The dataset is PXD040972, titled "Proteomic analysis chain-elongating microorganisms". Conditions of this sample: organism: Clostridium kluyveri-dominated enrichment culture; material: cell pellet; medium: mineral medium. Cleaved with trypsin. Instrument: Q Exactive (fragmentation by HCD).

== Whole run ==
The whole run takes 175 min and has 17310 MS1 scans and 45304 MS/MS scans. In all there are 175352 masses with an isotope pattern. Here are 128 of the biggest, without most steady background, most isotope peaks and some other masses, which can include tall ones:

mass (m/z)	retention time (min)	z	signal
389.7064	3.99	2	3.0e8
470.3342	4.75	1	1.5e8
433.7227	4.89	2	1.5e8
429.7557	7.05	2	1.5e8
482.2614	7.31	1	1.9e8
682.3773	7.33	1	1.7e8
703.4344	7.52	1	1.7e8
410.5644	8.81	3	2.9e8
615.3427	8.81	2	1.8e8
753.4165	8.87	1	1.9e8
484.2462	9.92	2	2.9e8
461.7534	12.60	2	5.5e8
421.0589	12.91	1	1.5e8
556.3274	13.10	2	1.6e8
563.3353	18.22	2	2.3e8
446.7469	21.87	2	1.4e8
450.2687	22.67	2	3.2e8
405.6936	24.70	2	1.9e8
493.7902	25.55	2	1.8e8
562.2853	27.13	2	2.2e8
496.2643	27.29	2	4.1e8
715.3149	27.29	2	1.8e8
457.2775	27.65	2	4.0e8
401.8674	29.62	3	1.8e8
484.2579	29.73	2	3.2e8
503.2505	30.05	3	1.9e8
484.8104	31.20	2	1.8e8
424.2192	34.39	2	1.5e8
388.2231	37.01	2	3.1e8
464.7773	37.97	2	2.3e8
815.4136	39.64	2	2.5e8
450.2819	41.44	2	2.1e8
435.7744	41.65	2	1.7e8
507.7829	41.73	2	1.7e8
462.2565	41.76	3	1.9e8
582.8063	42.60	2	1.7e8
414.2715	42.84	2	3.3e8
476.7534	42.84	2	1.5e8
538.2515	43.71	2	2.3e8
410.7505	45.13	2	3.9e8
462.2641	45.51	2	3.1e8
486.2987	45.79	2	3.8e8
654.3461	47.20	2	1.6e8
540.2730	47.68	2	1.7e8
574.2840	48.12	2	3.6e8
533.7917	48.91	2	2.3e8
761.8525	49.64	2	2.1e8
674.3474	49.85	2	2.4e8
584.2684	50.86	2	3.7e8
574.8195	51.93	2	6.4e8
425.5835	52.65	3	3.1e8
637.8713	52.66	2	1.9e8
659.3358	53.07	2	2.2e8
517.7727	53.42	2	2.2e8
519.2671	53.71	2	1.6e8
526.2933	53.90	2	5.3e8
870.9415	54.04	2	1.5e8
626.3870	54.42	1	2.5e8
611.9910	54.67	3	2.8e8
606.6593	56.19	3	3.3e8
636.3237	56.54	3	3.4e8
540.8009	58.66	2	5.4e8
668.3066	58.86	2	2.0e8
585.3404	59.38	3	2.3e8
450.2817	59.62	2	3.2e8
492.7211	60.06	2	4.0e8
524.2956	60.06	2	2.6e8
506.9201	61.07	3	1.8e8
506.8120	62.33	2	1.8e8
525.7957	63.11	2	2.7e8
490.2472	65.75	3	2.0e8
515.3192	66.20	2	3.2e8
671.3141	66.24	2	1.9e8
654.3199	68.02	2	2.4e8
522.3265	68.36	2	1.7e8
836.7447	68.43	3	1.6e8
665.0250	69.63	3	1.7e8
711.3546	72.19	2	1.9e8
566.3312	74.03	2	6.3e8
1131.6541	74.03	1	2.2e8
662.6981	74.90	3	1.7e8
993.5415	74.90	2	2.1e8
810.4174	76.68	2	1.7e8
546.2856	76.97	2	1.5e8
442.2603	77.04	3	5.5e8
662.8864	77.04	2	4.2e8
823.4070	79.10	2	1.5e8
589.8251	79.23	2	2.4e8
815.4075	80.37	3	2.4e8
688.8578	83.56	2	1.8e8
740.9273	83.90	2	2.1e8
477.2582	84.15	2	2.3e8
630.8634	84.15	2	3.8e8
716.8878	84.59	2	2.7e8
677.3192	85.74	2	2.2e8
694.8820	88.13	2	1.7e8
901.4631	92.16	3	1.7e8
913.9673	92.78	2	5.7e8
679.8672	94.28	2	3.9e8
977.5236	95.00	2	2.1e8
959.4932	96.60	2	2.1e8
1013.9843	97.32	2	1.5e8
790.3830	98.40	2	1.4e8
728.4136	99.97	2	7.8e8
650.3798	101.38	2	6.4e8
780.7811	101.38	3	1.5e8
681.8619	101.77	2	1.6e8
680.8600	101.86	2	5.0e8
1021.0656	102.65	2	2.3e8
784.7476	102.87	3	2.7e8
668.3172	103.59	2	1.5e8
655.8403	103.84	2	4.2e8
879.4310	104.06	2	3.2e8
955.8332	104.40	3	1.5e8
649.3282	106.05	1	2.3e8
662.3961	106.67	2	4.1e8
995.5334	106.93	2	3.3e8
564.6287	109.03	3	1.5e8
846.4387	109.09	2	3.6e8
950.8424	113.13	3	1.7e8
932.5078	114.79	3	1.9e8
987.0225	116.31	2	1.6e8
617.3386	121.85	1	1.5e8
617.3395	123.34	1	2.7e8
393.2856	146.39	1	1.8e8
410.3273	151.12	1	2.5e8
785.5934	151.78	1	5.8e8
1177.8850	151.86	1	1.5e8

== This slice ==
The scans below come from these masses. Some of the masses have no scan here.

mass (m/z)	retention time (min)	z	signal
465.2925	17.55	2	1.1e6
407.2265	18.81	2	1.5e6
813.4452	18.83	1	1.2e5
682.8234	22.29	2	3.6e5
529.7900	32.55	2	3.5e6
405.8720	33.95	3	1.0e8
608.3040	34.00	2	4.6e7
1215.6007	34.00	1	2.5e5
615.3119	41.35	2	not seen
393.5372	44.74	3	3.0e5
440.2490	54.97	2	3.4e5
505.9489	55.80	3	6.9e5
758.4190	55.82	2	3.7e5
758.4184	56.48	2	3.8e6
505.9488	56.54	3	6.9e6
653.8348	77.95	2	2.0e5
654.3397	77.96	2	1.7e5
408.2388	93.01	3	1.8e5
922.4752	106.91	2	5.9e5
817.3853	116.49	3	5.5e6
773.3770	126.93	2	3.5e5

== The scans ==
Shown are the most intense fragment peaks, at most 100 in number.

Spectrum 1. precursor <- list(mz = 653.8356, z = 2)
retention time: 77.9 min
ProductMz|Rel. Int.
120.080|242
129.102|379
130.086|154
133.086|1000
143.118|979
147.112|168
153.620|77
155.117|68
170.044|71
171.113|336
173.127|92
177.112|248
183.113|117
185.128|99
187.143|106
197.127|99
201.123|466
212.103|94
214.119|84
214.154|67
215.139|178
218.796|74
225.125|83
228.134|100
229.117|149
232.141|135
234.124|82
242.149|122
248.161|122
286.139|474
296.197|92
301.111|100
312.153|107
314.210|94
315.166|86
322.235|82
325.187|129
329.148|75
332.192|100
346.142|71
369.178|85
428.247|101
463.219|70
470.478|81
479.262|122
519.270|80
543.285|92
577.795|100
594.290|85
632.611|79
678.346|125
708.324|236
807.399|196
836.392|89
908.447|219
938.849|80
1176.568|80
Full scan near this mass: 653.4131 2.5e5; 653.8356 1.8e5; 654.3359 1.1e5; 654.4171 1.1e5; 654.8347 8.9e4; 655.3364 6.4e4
Ions assigned: 120.080 [immonium F] | 129.102 [y1-H2O] | 130.086 [y1-NH3] | 143.118 [a2] | 147.112 [y1] | 171.113 [b2] | 187.143 [int LT-CO] | 197.127 [int LT-H2O] | 201.123 [y2-NH3] | 214.119 [int VN] | 215.139 [int LT] | 229.117 [int ID] | 286.139 [b3] | 315.166 [y3-NH3] | 329.148 [int VND] | 332.192 [y3] | 428.247 [int LTVN] | 479.262 [y4] | 594.290 [y5] | 708.324 [y6] | 807.399 [y7] | 908.447 [y8]
Peptide: GIDLTVNDFNAK [very high, 99%]

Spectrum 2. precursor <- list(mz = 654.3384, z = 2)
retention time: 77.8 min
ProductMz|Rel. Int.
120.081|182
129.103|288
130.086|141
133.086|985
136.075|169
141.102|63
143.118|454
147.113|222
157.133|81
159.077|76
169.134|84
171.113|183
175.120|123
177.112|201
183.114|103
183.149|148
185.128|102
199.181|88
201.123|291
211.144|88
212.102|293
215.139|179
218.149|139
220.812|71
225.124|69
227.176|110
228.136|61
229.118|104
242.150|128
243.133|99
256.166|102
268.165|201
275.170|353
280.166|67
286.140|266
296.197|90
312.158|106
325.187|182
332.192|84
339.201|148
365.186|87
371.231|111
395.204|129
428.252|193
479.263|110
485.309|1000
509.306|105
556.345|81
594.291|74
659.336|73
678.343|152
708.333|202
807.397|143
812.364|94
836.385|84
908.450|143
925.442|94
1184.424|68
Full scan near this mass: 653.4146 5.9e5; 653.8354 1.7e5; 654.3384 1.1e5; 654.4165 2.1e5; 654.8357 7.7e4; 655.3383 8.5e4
Ions assigned: 120.081 [immonium F] | 129.103 [y1-H2O] | 130.086 [y1-NH3] | 143.118 [a2] | 147.113 [y1] | 171.113 [b2] | 201.123 [y2-NH3] | 218.149 [y2] | 286.140 [b3] | 332.192 [y3] | 395.204 [y7-H2O^2+] | 428.252 [int LTVN] | 479.263 [y4] | 594.291 [y5] | 708.333 [y6] | 807.397 [y7] | 908.450 [y8]
Peptide: GIDLTVNDFNAK with an M+1 precursor [very high, 99%]

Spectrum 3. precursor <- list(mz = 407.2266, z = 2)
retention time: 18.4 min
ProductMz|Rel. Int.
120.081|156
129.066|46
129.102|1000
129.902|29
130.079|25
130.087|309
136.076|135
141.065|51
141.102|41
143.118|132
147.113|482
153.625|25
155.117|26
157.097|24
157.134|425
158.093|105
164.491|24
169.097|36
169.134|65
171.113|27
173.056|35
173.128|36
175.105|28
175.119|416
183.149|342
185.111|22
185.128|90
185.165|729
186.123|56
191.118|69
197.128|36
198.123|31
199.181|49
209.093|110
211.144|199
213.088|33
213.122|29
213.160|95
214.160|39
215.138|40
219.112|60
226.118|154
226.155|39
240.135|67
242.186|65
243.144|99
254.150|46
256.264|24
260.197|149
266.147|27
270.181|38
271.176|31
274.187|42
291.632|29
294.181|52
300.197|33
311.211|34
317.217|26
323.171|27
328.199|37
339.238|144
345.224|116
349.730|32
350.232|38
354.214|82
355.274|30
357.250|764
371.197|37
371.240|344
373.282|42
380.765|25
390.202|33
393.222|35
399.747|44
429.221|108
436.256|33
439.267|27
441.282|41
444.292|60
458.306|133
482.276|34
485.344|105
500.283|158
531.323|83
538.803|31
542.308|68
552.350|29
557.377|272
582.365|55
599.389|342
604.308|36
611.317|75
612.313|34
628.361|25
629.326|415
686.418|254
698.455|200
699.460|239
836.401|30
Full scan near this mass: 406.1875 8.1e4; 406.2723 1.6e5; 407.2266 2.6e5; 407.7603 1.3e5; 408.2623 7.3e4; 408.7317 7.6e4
Ions assigned: 157.134 [a2] | 158.093 [y1-NH3] | 175.119 [y1] | 185.128 [b2] | 274.187 [y2] | 354.214 [y3-NH3] | 371.240 [y3] | 482.276 [y4-H2O] | 500.283 [y4] | 611.317 [y5-H2O] | 629.326 [y5]
Peptide: ALEEPVR [high, 85%]

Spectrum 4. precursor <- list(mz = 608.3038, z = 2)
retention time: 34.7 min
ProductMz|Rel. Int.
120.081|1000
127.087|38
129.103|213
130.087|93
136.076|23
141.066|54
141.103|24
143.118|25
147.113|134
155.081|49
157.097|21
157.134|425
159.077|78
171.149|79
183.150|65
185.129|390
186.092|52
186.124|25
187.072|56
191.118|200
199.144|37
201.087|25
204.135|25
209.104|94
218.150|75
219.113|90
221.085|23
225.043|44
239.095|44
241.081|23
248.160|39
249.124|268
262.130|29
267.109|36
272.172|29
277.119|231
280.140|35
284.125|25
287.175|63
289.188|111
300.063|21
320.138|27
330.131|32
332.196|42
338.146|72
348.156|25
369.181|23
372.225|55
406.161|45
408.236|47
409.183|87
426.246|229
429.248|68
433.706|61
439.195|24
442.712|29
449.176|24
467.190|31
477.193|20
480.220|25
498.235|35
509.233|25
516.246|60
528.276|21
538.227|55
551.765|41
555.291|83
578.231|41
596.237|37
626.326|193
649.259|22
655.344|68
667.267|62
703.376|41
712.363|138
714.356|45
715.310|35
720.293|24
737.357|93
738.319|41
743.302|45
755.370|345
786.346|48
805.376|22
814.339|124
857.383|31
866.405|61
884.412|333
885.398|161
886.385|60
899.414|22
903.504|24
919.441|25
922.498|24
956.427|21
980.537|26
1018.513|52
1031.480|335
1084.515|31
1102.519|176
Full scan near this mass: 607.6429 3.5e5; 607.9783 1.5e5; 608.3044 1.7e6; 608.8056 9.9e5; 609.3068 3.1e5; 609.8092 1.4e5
Ions assigned: 120.081 [immonium F] | 129.103 [y1-H2O] | 130.087 [y1-NH3] | 147.113 [y1] | 157.134 [a2] | 185.129 [b2] | 191.118 [int AF-CO] | 201.087 [int EA] | 209.104 [int HA] | 218.150 [y2] | 219.113 [int AF] | 249.124 [int FE-CO] | 267.109 [int EH] | 277.119 [int FE] | 280.140 [int HAA] | 289.188 [y3] | 320.138 [int AEH-H2O] | 330.131 [int EEA] | 332.196 [b3] | 338.146 [int AEH] | 348.156 [int AFE] | 369.181 [y7-H2O^2+] | 406.161 [int FEE] | 408.236 [y4-H2O] | 409.183 [int AEHA] | 426.246 [y4] | 433.706 [y8-H2O^2+] | 442.712 [y8^2+] | 467.190 [int EAEH] | 516.246 [y9^2+] | 551.765 [y10^2+] | 555.291 [y5] | 626.326 [y6] | 737.357 [y7-H2O] | 755.370 [y7] | 866.405 [y8-H2O] | 884.412 [y8] | 1031.480 [y9] | 1084.515 [y10-H2O] | 1102.519 [y10]
Peptide: IAFEEAEHAAK [very high, 99%]

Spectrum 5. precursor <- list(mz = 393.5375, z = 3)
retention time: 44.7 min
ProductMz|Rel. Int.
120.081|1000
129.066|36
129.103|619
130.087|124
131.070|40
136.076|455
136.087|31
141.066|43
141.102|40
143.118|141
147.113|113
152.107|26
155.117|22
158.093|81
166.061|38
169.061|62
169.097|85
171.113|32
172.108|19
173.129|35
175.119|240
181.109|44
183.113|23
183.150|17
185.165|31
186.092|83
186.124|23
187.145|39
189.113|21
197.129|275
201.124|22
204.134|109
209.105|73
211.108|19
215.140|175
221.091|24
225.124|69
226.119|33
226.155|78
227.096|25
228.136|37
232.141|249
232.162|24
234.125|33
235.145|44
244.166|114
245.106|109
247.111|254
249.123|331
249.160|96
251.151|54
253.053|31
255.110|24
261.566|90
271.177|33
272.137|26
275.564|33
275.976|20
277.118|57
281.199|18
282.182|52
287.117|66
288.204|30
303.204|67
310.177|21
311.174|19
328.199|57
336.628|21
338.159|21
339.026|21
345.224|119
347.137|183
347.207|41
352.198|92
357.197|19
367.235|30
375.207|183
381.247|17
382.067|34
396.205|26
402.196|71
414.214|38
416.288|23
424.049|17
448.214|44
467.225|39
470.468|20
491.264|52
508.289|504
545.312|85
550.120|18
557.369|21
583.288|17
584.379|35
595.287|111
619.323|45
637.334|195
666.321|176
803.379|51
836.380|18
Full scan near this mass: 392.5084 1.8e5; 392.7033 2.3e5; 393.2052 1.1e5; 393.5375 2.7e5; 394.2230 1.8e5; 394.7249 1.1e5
Ions assigned: 120.081 [immonium F] | 136.076 [immonium Y] | 158.093 [y1-NH3] | 175.119 [y1] | 232.141 [y2] | 235.145 [a2] | 402.196 [y7^2+] | 414.214 [int YIH] | 448.214 [y4] | 595.287 [y5] | 666.321 [y6] | 803.379 [y7]
Peptide: VYIHAFTDGR [moderate, 70%]

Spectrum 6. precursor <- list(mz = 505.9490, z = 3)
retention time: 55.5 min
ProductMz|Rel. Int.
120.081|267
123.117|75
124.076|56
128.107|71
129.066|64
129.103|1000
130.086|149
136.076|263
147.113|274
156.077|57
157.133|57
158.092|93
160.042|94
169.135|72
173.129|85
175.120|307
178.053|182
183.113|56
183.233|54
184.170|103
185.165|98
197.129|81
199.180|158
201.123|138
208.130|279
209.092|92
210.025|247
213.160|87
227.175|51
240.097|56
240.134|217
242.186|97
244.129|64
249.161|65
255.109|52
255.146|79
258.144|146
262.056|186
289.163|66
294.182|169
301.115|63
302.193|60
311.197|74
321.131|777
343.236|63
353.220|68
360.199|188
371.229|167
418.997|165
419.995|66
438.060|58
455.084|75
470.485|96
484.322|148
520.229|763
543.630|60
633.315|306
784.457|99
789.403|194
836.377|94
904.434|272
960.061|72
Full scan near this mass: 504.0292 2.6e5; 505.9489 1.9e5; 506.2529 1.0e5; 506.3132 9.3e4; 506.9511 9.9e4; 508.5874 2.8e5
Ions assigned: 158.092 [y1-NH3] | 175.120 [y1] | 240.134 [b3-H2O] | 258.144 [b3] | 289.163 [y2] | 343.236 [a4] | 353.220 [b4-H2O] | 360.199 [y3] | 371.229 [b4] | 520.229 [y4] | 633.315 [y5] | 784.457 [b8] | 789.403 [y7] | 904.434 [y8]
Peptide: GSIILKN[+0.9840]GVIC[+57.0215]ANR [high, 90%]

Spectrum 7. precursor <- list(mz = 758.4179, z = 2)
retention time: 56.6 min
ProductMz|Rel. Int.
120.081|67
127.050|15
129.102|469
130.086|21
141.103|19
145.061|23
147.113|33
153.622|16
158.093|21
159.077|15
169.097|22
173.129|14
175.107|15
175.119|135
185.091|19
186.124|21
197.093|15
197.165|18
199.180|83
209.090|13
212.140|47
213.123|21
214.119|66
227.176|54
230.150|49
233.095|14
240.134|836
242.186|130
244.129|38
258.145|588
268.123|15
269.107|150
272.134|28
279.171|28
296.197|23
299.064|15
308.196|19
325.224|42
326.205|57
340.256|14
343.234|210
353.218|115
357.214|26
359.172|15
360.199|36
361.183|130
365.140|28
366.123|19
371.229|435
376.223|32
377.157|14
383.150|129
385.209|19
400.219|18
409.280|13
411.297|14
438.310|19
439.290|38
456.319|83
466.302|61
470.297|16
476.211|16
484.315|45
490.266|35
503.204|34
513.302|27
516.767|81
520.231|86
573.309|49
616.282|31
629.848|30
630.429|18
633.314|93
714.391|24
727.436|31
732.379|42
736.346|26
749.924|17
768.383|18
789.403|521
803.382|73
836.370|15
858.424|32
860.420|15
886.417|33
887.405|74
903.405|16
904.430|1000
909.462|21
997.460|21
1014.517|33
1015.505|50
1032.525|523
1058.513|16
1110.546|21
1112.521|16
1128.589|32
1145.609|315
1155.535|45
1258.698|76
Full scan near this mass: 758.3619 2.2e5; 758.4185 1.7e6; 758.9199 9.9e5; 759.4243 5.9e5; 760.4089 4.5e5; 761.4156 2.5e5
Same neutral mass as scan 6, in a different charge state. Recurring here: that scan's b3, b4, y1, y3, y4, y5, y7 and y8.
Ions assigned: 127.050 [b2-H2O] | 145.061 [b2] | 158.093 [y1-NH3] | 175.119 [y1] | 199.180 [int II-CO] | 227.176 [int II] | 230.150 [a3] | 240.134 [b3-H2O] | 242.186 [int LK] | 244.129 [int KN[+0.9840]] | 258.145 [b3] | 272.134 [y2-NH3] | 343.234 [a4] | 353.218 [b4-H2O] | 357.214 [int LKN[+0.9840]] | 360.199 [y3] | 371.229 [b4] | 385.209 [int N[+0.9840]GVI] | 400.219 [int KN[+0.9840]GV] | 456.319 [a5] | 466.302 [b5-H2O] | 470.297 [int ILKN[+0.9840]] | 484.315 [b5] | 503.204 [y4-NH3] | 516.767 [y9^2+] | 520.231 [y4] | 573.309 [y10^2+] | 616.282 [y5-NH3] | 629.848 [y11^2+] | 633.314 [y5] | 727.436 [b7] | 732.379 [y6] | 789.403 [y7] | 887.405 [y8-NH3] | 904.430 [y8] | 1015.505 [y9-NH3] | 1032.525 [y9] | 1128.589 [y10-NH3] | 1145.609 [y10] | 1258.698 [y11]
Peptide: GSIILKN[+0.9840]GVIC[+57.0215]ANR [very high, 99%]

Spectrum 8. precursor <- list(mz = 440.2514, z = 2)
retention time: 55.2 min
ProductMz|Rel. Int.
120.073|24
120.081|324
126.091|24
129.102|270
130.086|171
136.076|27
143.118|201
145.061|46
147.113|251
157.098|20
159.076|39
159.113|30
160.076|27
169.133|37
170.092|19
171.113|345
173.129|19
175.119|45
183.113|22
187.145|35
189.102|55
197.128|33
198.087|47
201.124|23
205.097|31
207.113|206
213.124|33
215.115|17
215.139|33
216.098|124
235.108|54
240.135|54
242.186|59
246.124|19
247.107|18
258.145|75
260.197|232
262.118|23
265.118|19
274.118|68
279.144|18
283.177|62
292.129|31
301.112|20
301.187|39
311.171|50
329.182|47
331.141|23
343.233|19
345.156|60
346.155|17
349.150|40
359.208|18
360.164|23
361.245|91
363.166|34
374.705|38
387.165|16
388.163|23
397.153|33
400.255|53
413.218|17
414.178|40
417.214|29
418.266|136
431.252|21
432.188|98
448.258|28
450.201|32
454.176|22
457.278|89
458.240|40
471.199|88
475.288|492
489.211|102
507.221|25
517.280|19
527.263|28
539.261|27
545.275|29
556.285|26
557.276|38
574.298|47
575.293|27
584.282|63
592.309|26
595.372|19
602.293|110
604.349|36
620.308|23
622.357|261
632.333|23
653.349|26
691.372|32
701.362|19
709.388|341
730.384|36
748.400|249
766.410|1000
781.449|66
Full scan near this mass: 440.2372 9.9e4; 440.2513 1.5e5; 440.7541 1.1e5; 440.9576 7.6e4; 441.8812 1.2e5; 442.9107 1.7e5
Ions assigned: 120.081 [immonium F] | 129.102 [y1-H2O] | 130.086 [y1-NH3] | 143.118 [a2] | 147.113 [y1] | 171.113 [b2] | 240.135 [b3-H2O] | 258.145 [b3] | 457.278 [b5] | 604.349 [b6] | 622.357 [y5] | 691.372 [y6-H2O] | 709.388 [y6]
Peptide: AVSKAFEK [low, 60%]

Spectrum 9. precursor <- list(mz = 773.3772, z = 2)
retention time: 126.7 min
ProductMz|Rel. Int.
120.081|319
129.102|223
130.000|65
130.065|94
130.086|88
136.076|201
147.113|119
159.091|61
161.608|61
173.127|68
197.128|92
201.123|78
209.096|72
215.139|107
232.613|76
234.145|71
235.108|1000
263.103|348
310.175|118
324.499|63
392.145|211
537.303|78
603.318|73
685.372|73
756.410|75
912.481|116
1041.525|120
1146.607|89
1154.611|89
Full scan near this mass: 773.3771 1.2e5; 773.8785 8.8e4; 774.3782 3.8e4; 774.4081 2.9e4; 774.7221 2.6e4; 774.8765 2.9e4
Ions assigned: 120.081 [immonium F] | 129.102 [y1-H2O] | 130.086 [y1-NH3] | 136.076 [immonium Y] | 147.113 [y1] | 235.108 [a2] | 263.103 [b2] | 310.175 [y2] | 392.145 [b3] | 537.303 [y4] | 912.481 [y7] | 1041.525 [y8] | 1154.611 [y9]
Peptide: DFELEDIFNLYK [very high, 99%]

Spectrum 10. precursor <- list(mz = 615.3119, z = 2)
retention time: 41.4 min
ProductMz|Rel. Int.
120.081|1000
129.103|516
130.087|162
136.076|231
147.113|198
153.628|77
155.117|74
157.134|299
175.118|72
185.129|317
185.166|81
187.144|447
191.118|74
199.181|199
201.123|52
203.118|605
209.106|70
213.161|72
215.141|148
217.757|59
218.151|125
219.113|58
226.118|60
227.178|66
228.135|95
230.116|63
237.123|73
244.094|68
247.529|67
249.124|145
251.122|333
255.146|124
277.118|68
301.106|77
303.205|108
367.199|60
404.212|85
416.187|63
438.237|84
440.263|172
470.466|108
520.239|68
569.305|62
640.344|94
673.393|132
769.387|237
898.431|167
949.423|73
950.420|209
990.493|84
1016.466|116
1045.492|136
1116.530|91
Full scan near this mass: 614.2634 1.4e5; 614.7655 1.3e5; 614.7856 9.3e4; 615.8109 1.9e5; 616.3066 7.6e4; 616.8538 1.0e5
Ions assigned: none made
Peptide: unknown

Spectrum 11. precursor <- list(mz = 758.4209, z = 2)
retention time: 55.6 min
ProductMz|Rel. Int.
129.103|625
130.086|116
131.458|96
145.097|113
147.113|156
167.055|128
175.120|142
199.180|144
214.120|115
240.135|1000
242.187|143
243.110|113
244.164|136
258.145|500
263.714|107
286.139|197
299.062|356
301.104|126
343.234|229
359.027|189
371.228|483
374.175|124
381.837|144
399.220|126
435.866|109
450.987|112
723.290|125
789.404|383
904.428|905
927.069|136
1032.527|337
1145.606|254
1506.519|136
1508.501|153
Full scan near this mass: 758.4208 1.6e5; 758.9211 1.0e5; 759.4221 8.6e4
The same neutral mass as scan 6, in a different charge state and at about the same time. The peaks in common include that scan's b3, b4, y1, y7 and y8.
Ions assigned: 175.120 [y1] | 240.135 [b3-H2O] | 242.187 [int LK] | 258.145 [b3] | 343.234 [a4] | 371.228 [b4] | 789.404 [y7] | 904.428 [y8] | 1032.527 [y9] | 1145.606 [y10]
Peptide: GSIILKN[+0.9840]GVIC[+57.0215]ANR [high, 90%]

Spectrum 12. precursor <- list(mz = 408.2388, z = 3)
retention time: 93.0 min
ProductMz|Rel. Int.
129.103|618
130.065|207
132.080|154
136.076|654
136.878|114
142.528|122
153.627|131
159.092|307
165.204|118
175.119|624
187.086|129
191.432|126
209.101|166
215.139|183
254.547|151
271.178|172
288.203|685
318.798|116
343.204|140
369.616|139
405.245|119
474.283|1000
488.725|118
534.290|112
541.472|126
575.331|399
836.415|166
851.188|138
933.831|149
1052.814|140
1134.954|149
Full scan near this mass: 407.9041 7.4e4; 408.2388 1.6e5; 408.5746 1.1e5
Ions assigned: 136.076 [immonium Y] | 159.092 [immonium W] | 175.119 [y1] | 215.139 [int LT] | 271.178 [y2-NH3] | 288.203 [y2] | 474.283 [y3] | 534.290 [b4] | 575.331 [y4]
Peptide: YKIELTWLR with an M+1 precursor [very high, 98%]

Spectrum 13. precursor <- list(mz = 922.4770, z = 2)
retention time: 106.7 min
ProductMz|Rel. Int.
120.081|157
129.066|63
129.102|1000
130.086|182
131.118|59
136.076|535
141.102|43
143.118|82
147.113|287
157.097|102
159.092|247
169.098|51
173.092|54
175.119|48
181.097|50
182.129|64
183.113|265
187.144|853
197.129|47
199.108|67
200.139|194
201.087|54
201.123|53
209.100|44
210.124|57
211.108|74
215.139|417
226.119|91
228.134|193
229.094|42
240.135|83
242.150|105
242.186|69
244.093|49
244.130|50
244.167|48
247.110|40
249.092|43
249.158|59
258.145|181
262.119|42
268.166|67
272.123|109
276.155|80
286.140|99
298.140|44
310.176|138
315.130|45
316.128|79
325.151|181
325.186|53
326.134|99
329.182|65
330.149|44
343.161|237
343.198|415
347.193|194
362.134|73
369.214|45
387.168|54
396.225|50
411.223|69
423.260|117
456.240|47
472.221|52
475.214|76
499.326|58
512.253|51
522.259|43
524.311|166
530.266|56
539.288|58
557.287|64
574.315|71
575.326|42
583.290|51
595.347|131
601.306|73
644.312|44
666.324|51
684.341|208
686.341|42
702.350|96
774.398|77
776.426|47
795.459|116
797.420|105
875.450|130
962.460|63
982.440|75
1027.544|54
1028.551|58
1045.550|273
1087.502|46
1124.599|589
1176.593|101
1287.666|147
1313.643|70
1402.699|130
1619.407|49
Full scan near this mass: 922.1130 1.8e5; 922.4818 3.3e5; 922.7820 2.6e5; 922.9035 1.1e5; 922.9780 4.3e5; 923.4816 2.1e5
Ions assigned: 129.102 [y1-H2O] | 130.086 [y1-NH3] | 136.076 [immonium Y] | 147.113 [y1] | 187.144 [a2] | 197.129 [b2-H2O] | 215.139 [b2] | 310.176 [y2] | 325.186 [b3-H2O] | 330.149 [int PTM] | 343.161 [int QVD] | 343.198 [b3] | 423.260 [y3] | 524.311 [y4] | 530.266 [int PTMSL] | 539.288 [b5-H2O] | 557.287 [b5] | 595.347 [y5] | 601.306 [int PTMSLA] | 702.350 [b6-H2O] | 795.459 [y7] | 1027.544 [y9] | 1028.551 [y9 13C] | 1124.599 [y10] | 1287.666 [y11] | 1402.699 [y12]
Peptide: TLQVDYPTMSLATIYK [very high, 99%]

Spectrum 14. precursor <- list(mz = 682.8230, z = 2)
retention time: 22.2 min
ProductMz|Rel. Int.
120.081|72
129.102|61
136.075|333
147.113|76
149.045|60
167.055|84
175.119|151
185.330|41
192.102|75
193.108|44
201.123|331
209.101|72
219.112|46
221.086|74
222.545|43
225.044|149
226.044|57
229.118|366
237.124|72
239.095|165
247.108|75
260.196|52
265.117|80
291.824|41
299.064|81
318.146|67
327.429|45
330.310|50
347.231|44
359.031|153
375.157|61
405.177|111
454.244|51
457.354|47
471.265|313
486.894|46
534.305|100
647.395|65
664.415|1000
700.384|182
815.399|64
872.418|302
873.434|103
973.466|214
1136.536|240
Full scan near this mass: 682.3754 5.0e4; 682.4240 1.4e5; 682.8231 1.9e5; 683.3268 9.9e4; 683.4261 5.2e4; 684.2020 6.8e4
Ions assigned: 136.075 [immonium Y] | 175.119 [y1] | 201.123 [a2] | 229.118 [b2] | 237.124 [int YT-CO] | 247.108 [int YT-H2O] | 265.117 [int YT] | 454.244 [y4-NH3] | 471.265 [y4] | 815.399 [y7] | 872.418 [y8] | 973.466 [y9] | 1136.536 [y10]
Peptide: VEYTGDTQPAQR [very high, 99%]

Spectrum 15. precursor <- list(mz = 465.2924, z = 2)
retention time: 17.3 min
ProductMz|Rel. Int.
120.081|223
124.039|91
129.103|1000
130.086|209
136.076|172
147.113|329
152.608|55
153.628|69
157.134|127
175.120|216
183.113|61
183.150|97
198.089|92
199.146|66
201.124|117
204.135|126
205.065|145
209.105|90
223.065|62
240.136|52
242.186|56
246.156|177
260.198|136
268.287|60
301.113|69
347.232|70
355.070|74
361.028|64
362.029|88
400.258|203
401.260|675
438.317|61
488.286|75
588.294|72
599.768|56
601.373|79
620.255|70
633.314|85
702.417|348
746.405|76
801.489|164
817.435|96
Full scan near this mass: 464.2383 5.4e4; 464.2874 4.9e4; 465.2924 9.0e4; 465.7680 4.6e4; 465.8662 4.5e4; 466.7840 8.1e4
Ions assigned: 175.120 [y1] | 246.156 [y2] | 488.286 [y4] | 601.373 [y5] | 702.417 [y6] | 801.489 [y7]
Peptide: KVTIIEAR [very high, 99%]

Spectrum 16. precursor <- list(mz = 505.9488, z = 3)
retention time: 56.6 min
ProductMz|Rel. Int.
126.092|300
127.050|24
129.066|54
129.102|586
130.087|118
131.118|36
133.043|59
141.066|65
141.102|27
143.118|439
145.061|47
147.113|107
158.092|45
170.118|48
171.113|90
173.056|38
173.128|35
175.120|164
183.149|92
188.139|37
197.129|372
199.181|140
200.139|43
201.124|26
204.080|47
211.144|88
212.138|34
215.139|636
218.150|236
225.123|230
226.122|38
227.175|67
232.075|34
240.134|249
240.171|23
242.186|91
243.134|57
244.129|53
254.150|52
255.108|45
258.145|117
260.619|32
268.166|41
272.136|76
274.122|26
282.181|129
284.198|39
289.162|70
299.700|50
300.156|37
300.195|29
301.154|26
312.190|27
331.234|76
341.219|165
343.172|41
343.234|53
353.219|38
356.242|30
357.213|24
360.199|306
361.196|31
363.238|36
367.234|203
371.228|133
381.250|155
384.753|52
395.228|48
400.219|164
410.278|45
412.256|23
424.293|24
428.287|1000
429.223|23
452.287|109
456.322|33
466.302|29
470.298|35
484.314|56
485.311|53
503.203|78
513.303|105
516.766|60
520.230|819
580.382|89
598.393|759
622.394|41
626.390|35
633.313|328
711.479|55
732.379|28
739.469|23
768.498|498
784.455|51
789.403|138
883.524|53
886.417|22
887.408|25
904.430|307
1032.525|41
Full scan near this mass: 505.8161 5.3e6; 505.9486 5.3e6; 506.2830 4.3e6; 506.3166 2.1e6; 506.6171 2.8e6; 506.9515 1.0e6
Same precursor as scan 6. Recurring here: that scan's b8, y1, y2, y3, y4, y5, y7 and y8.
Ions assigned: 127.050 [b2-H2O] | 133.043 [immonium C(cam)] | 145.061 [b2] | 158.092 [y1-NH3] | 175.120 [y1] | 240.134 [b3-H2O] | 258.145 [b3] | 260.619 [y4^2+] | 272.136 [y2-NH3] | 289.162 [y2] | 343.172 [y3-NH3] | 343.234 [a4] | 353.219 [b4-H2O] | 357.213 [int LKN[+0.9840]] | 360.199 [y3] | 371.228 [b4] | 400.219 [int KN[+0.9840]GV] | 466.302 [b5-H2O] | 470.298 [int ILKN[+0.9840]] | 484.314 [b5] | 503.203 [y4-NH3] | 516.766 [y9^2+] | 520.230 [y4] | 633.313 [y5] | 732.379 [y6] | 784.455 [b8] | 789.403 [y7] | 883.524 [b9] | 887.408 [y8-NH3] | 904.430 [y8] | 1032.525 [y9]
Peptide: GSIILKN[+0.9840]GVIC[+57.0215]ANR [very high, 99%]

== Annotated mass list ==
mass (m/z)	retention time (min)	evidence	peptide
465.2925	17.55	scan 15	KVTIIEAR
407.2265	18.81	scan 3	ALEEPVR
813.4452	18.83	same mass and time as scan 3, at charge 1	ALEEPVR
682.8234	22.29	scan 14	VEYTGDTQPAQR
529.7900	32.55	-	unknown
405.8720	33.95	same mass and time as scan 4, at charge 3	IAFEEAEHAAK
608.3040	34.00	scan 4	IAFEEAEHAAK
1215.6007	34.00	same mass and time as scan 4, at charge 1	IAFEEAEHAAK
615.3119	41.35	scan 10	unknown
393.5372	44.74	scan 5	VYIHAFTDGR (uncertain)
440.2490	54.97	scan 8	AVSKAFEK (uncertain)
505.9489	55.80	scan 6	GSIILKN[+0.9840]GVIC[+57.0215]ANR
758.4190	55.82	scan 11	GSIILKN[+0.9840]GVIC[+57.0215]ANR
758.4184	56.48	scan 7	GSIILKN[+0.9840]GVIC[+57.0215]ANR
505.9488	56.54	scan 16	GSIILKN[+0.9840]GVIC[+57.0215]ANR
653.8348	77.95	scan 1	GIDLTVNDFNAK
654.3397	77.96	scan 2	GIDLTVNDFNAK with an M+1 precursor
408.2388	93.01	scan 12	YKIELTWLR with an M+1 precursor
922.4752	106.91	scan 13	TLQVDYPTMSLATIYK
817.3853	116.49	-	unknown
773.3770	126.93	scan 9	DFELEDIFNLYK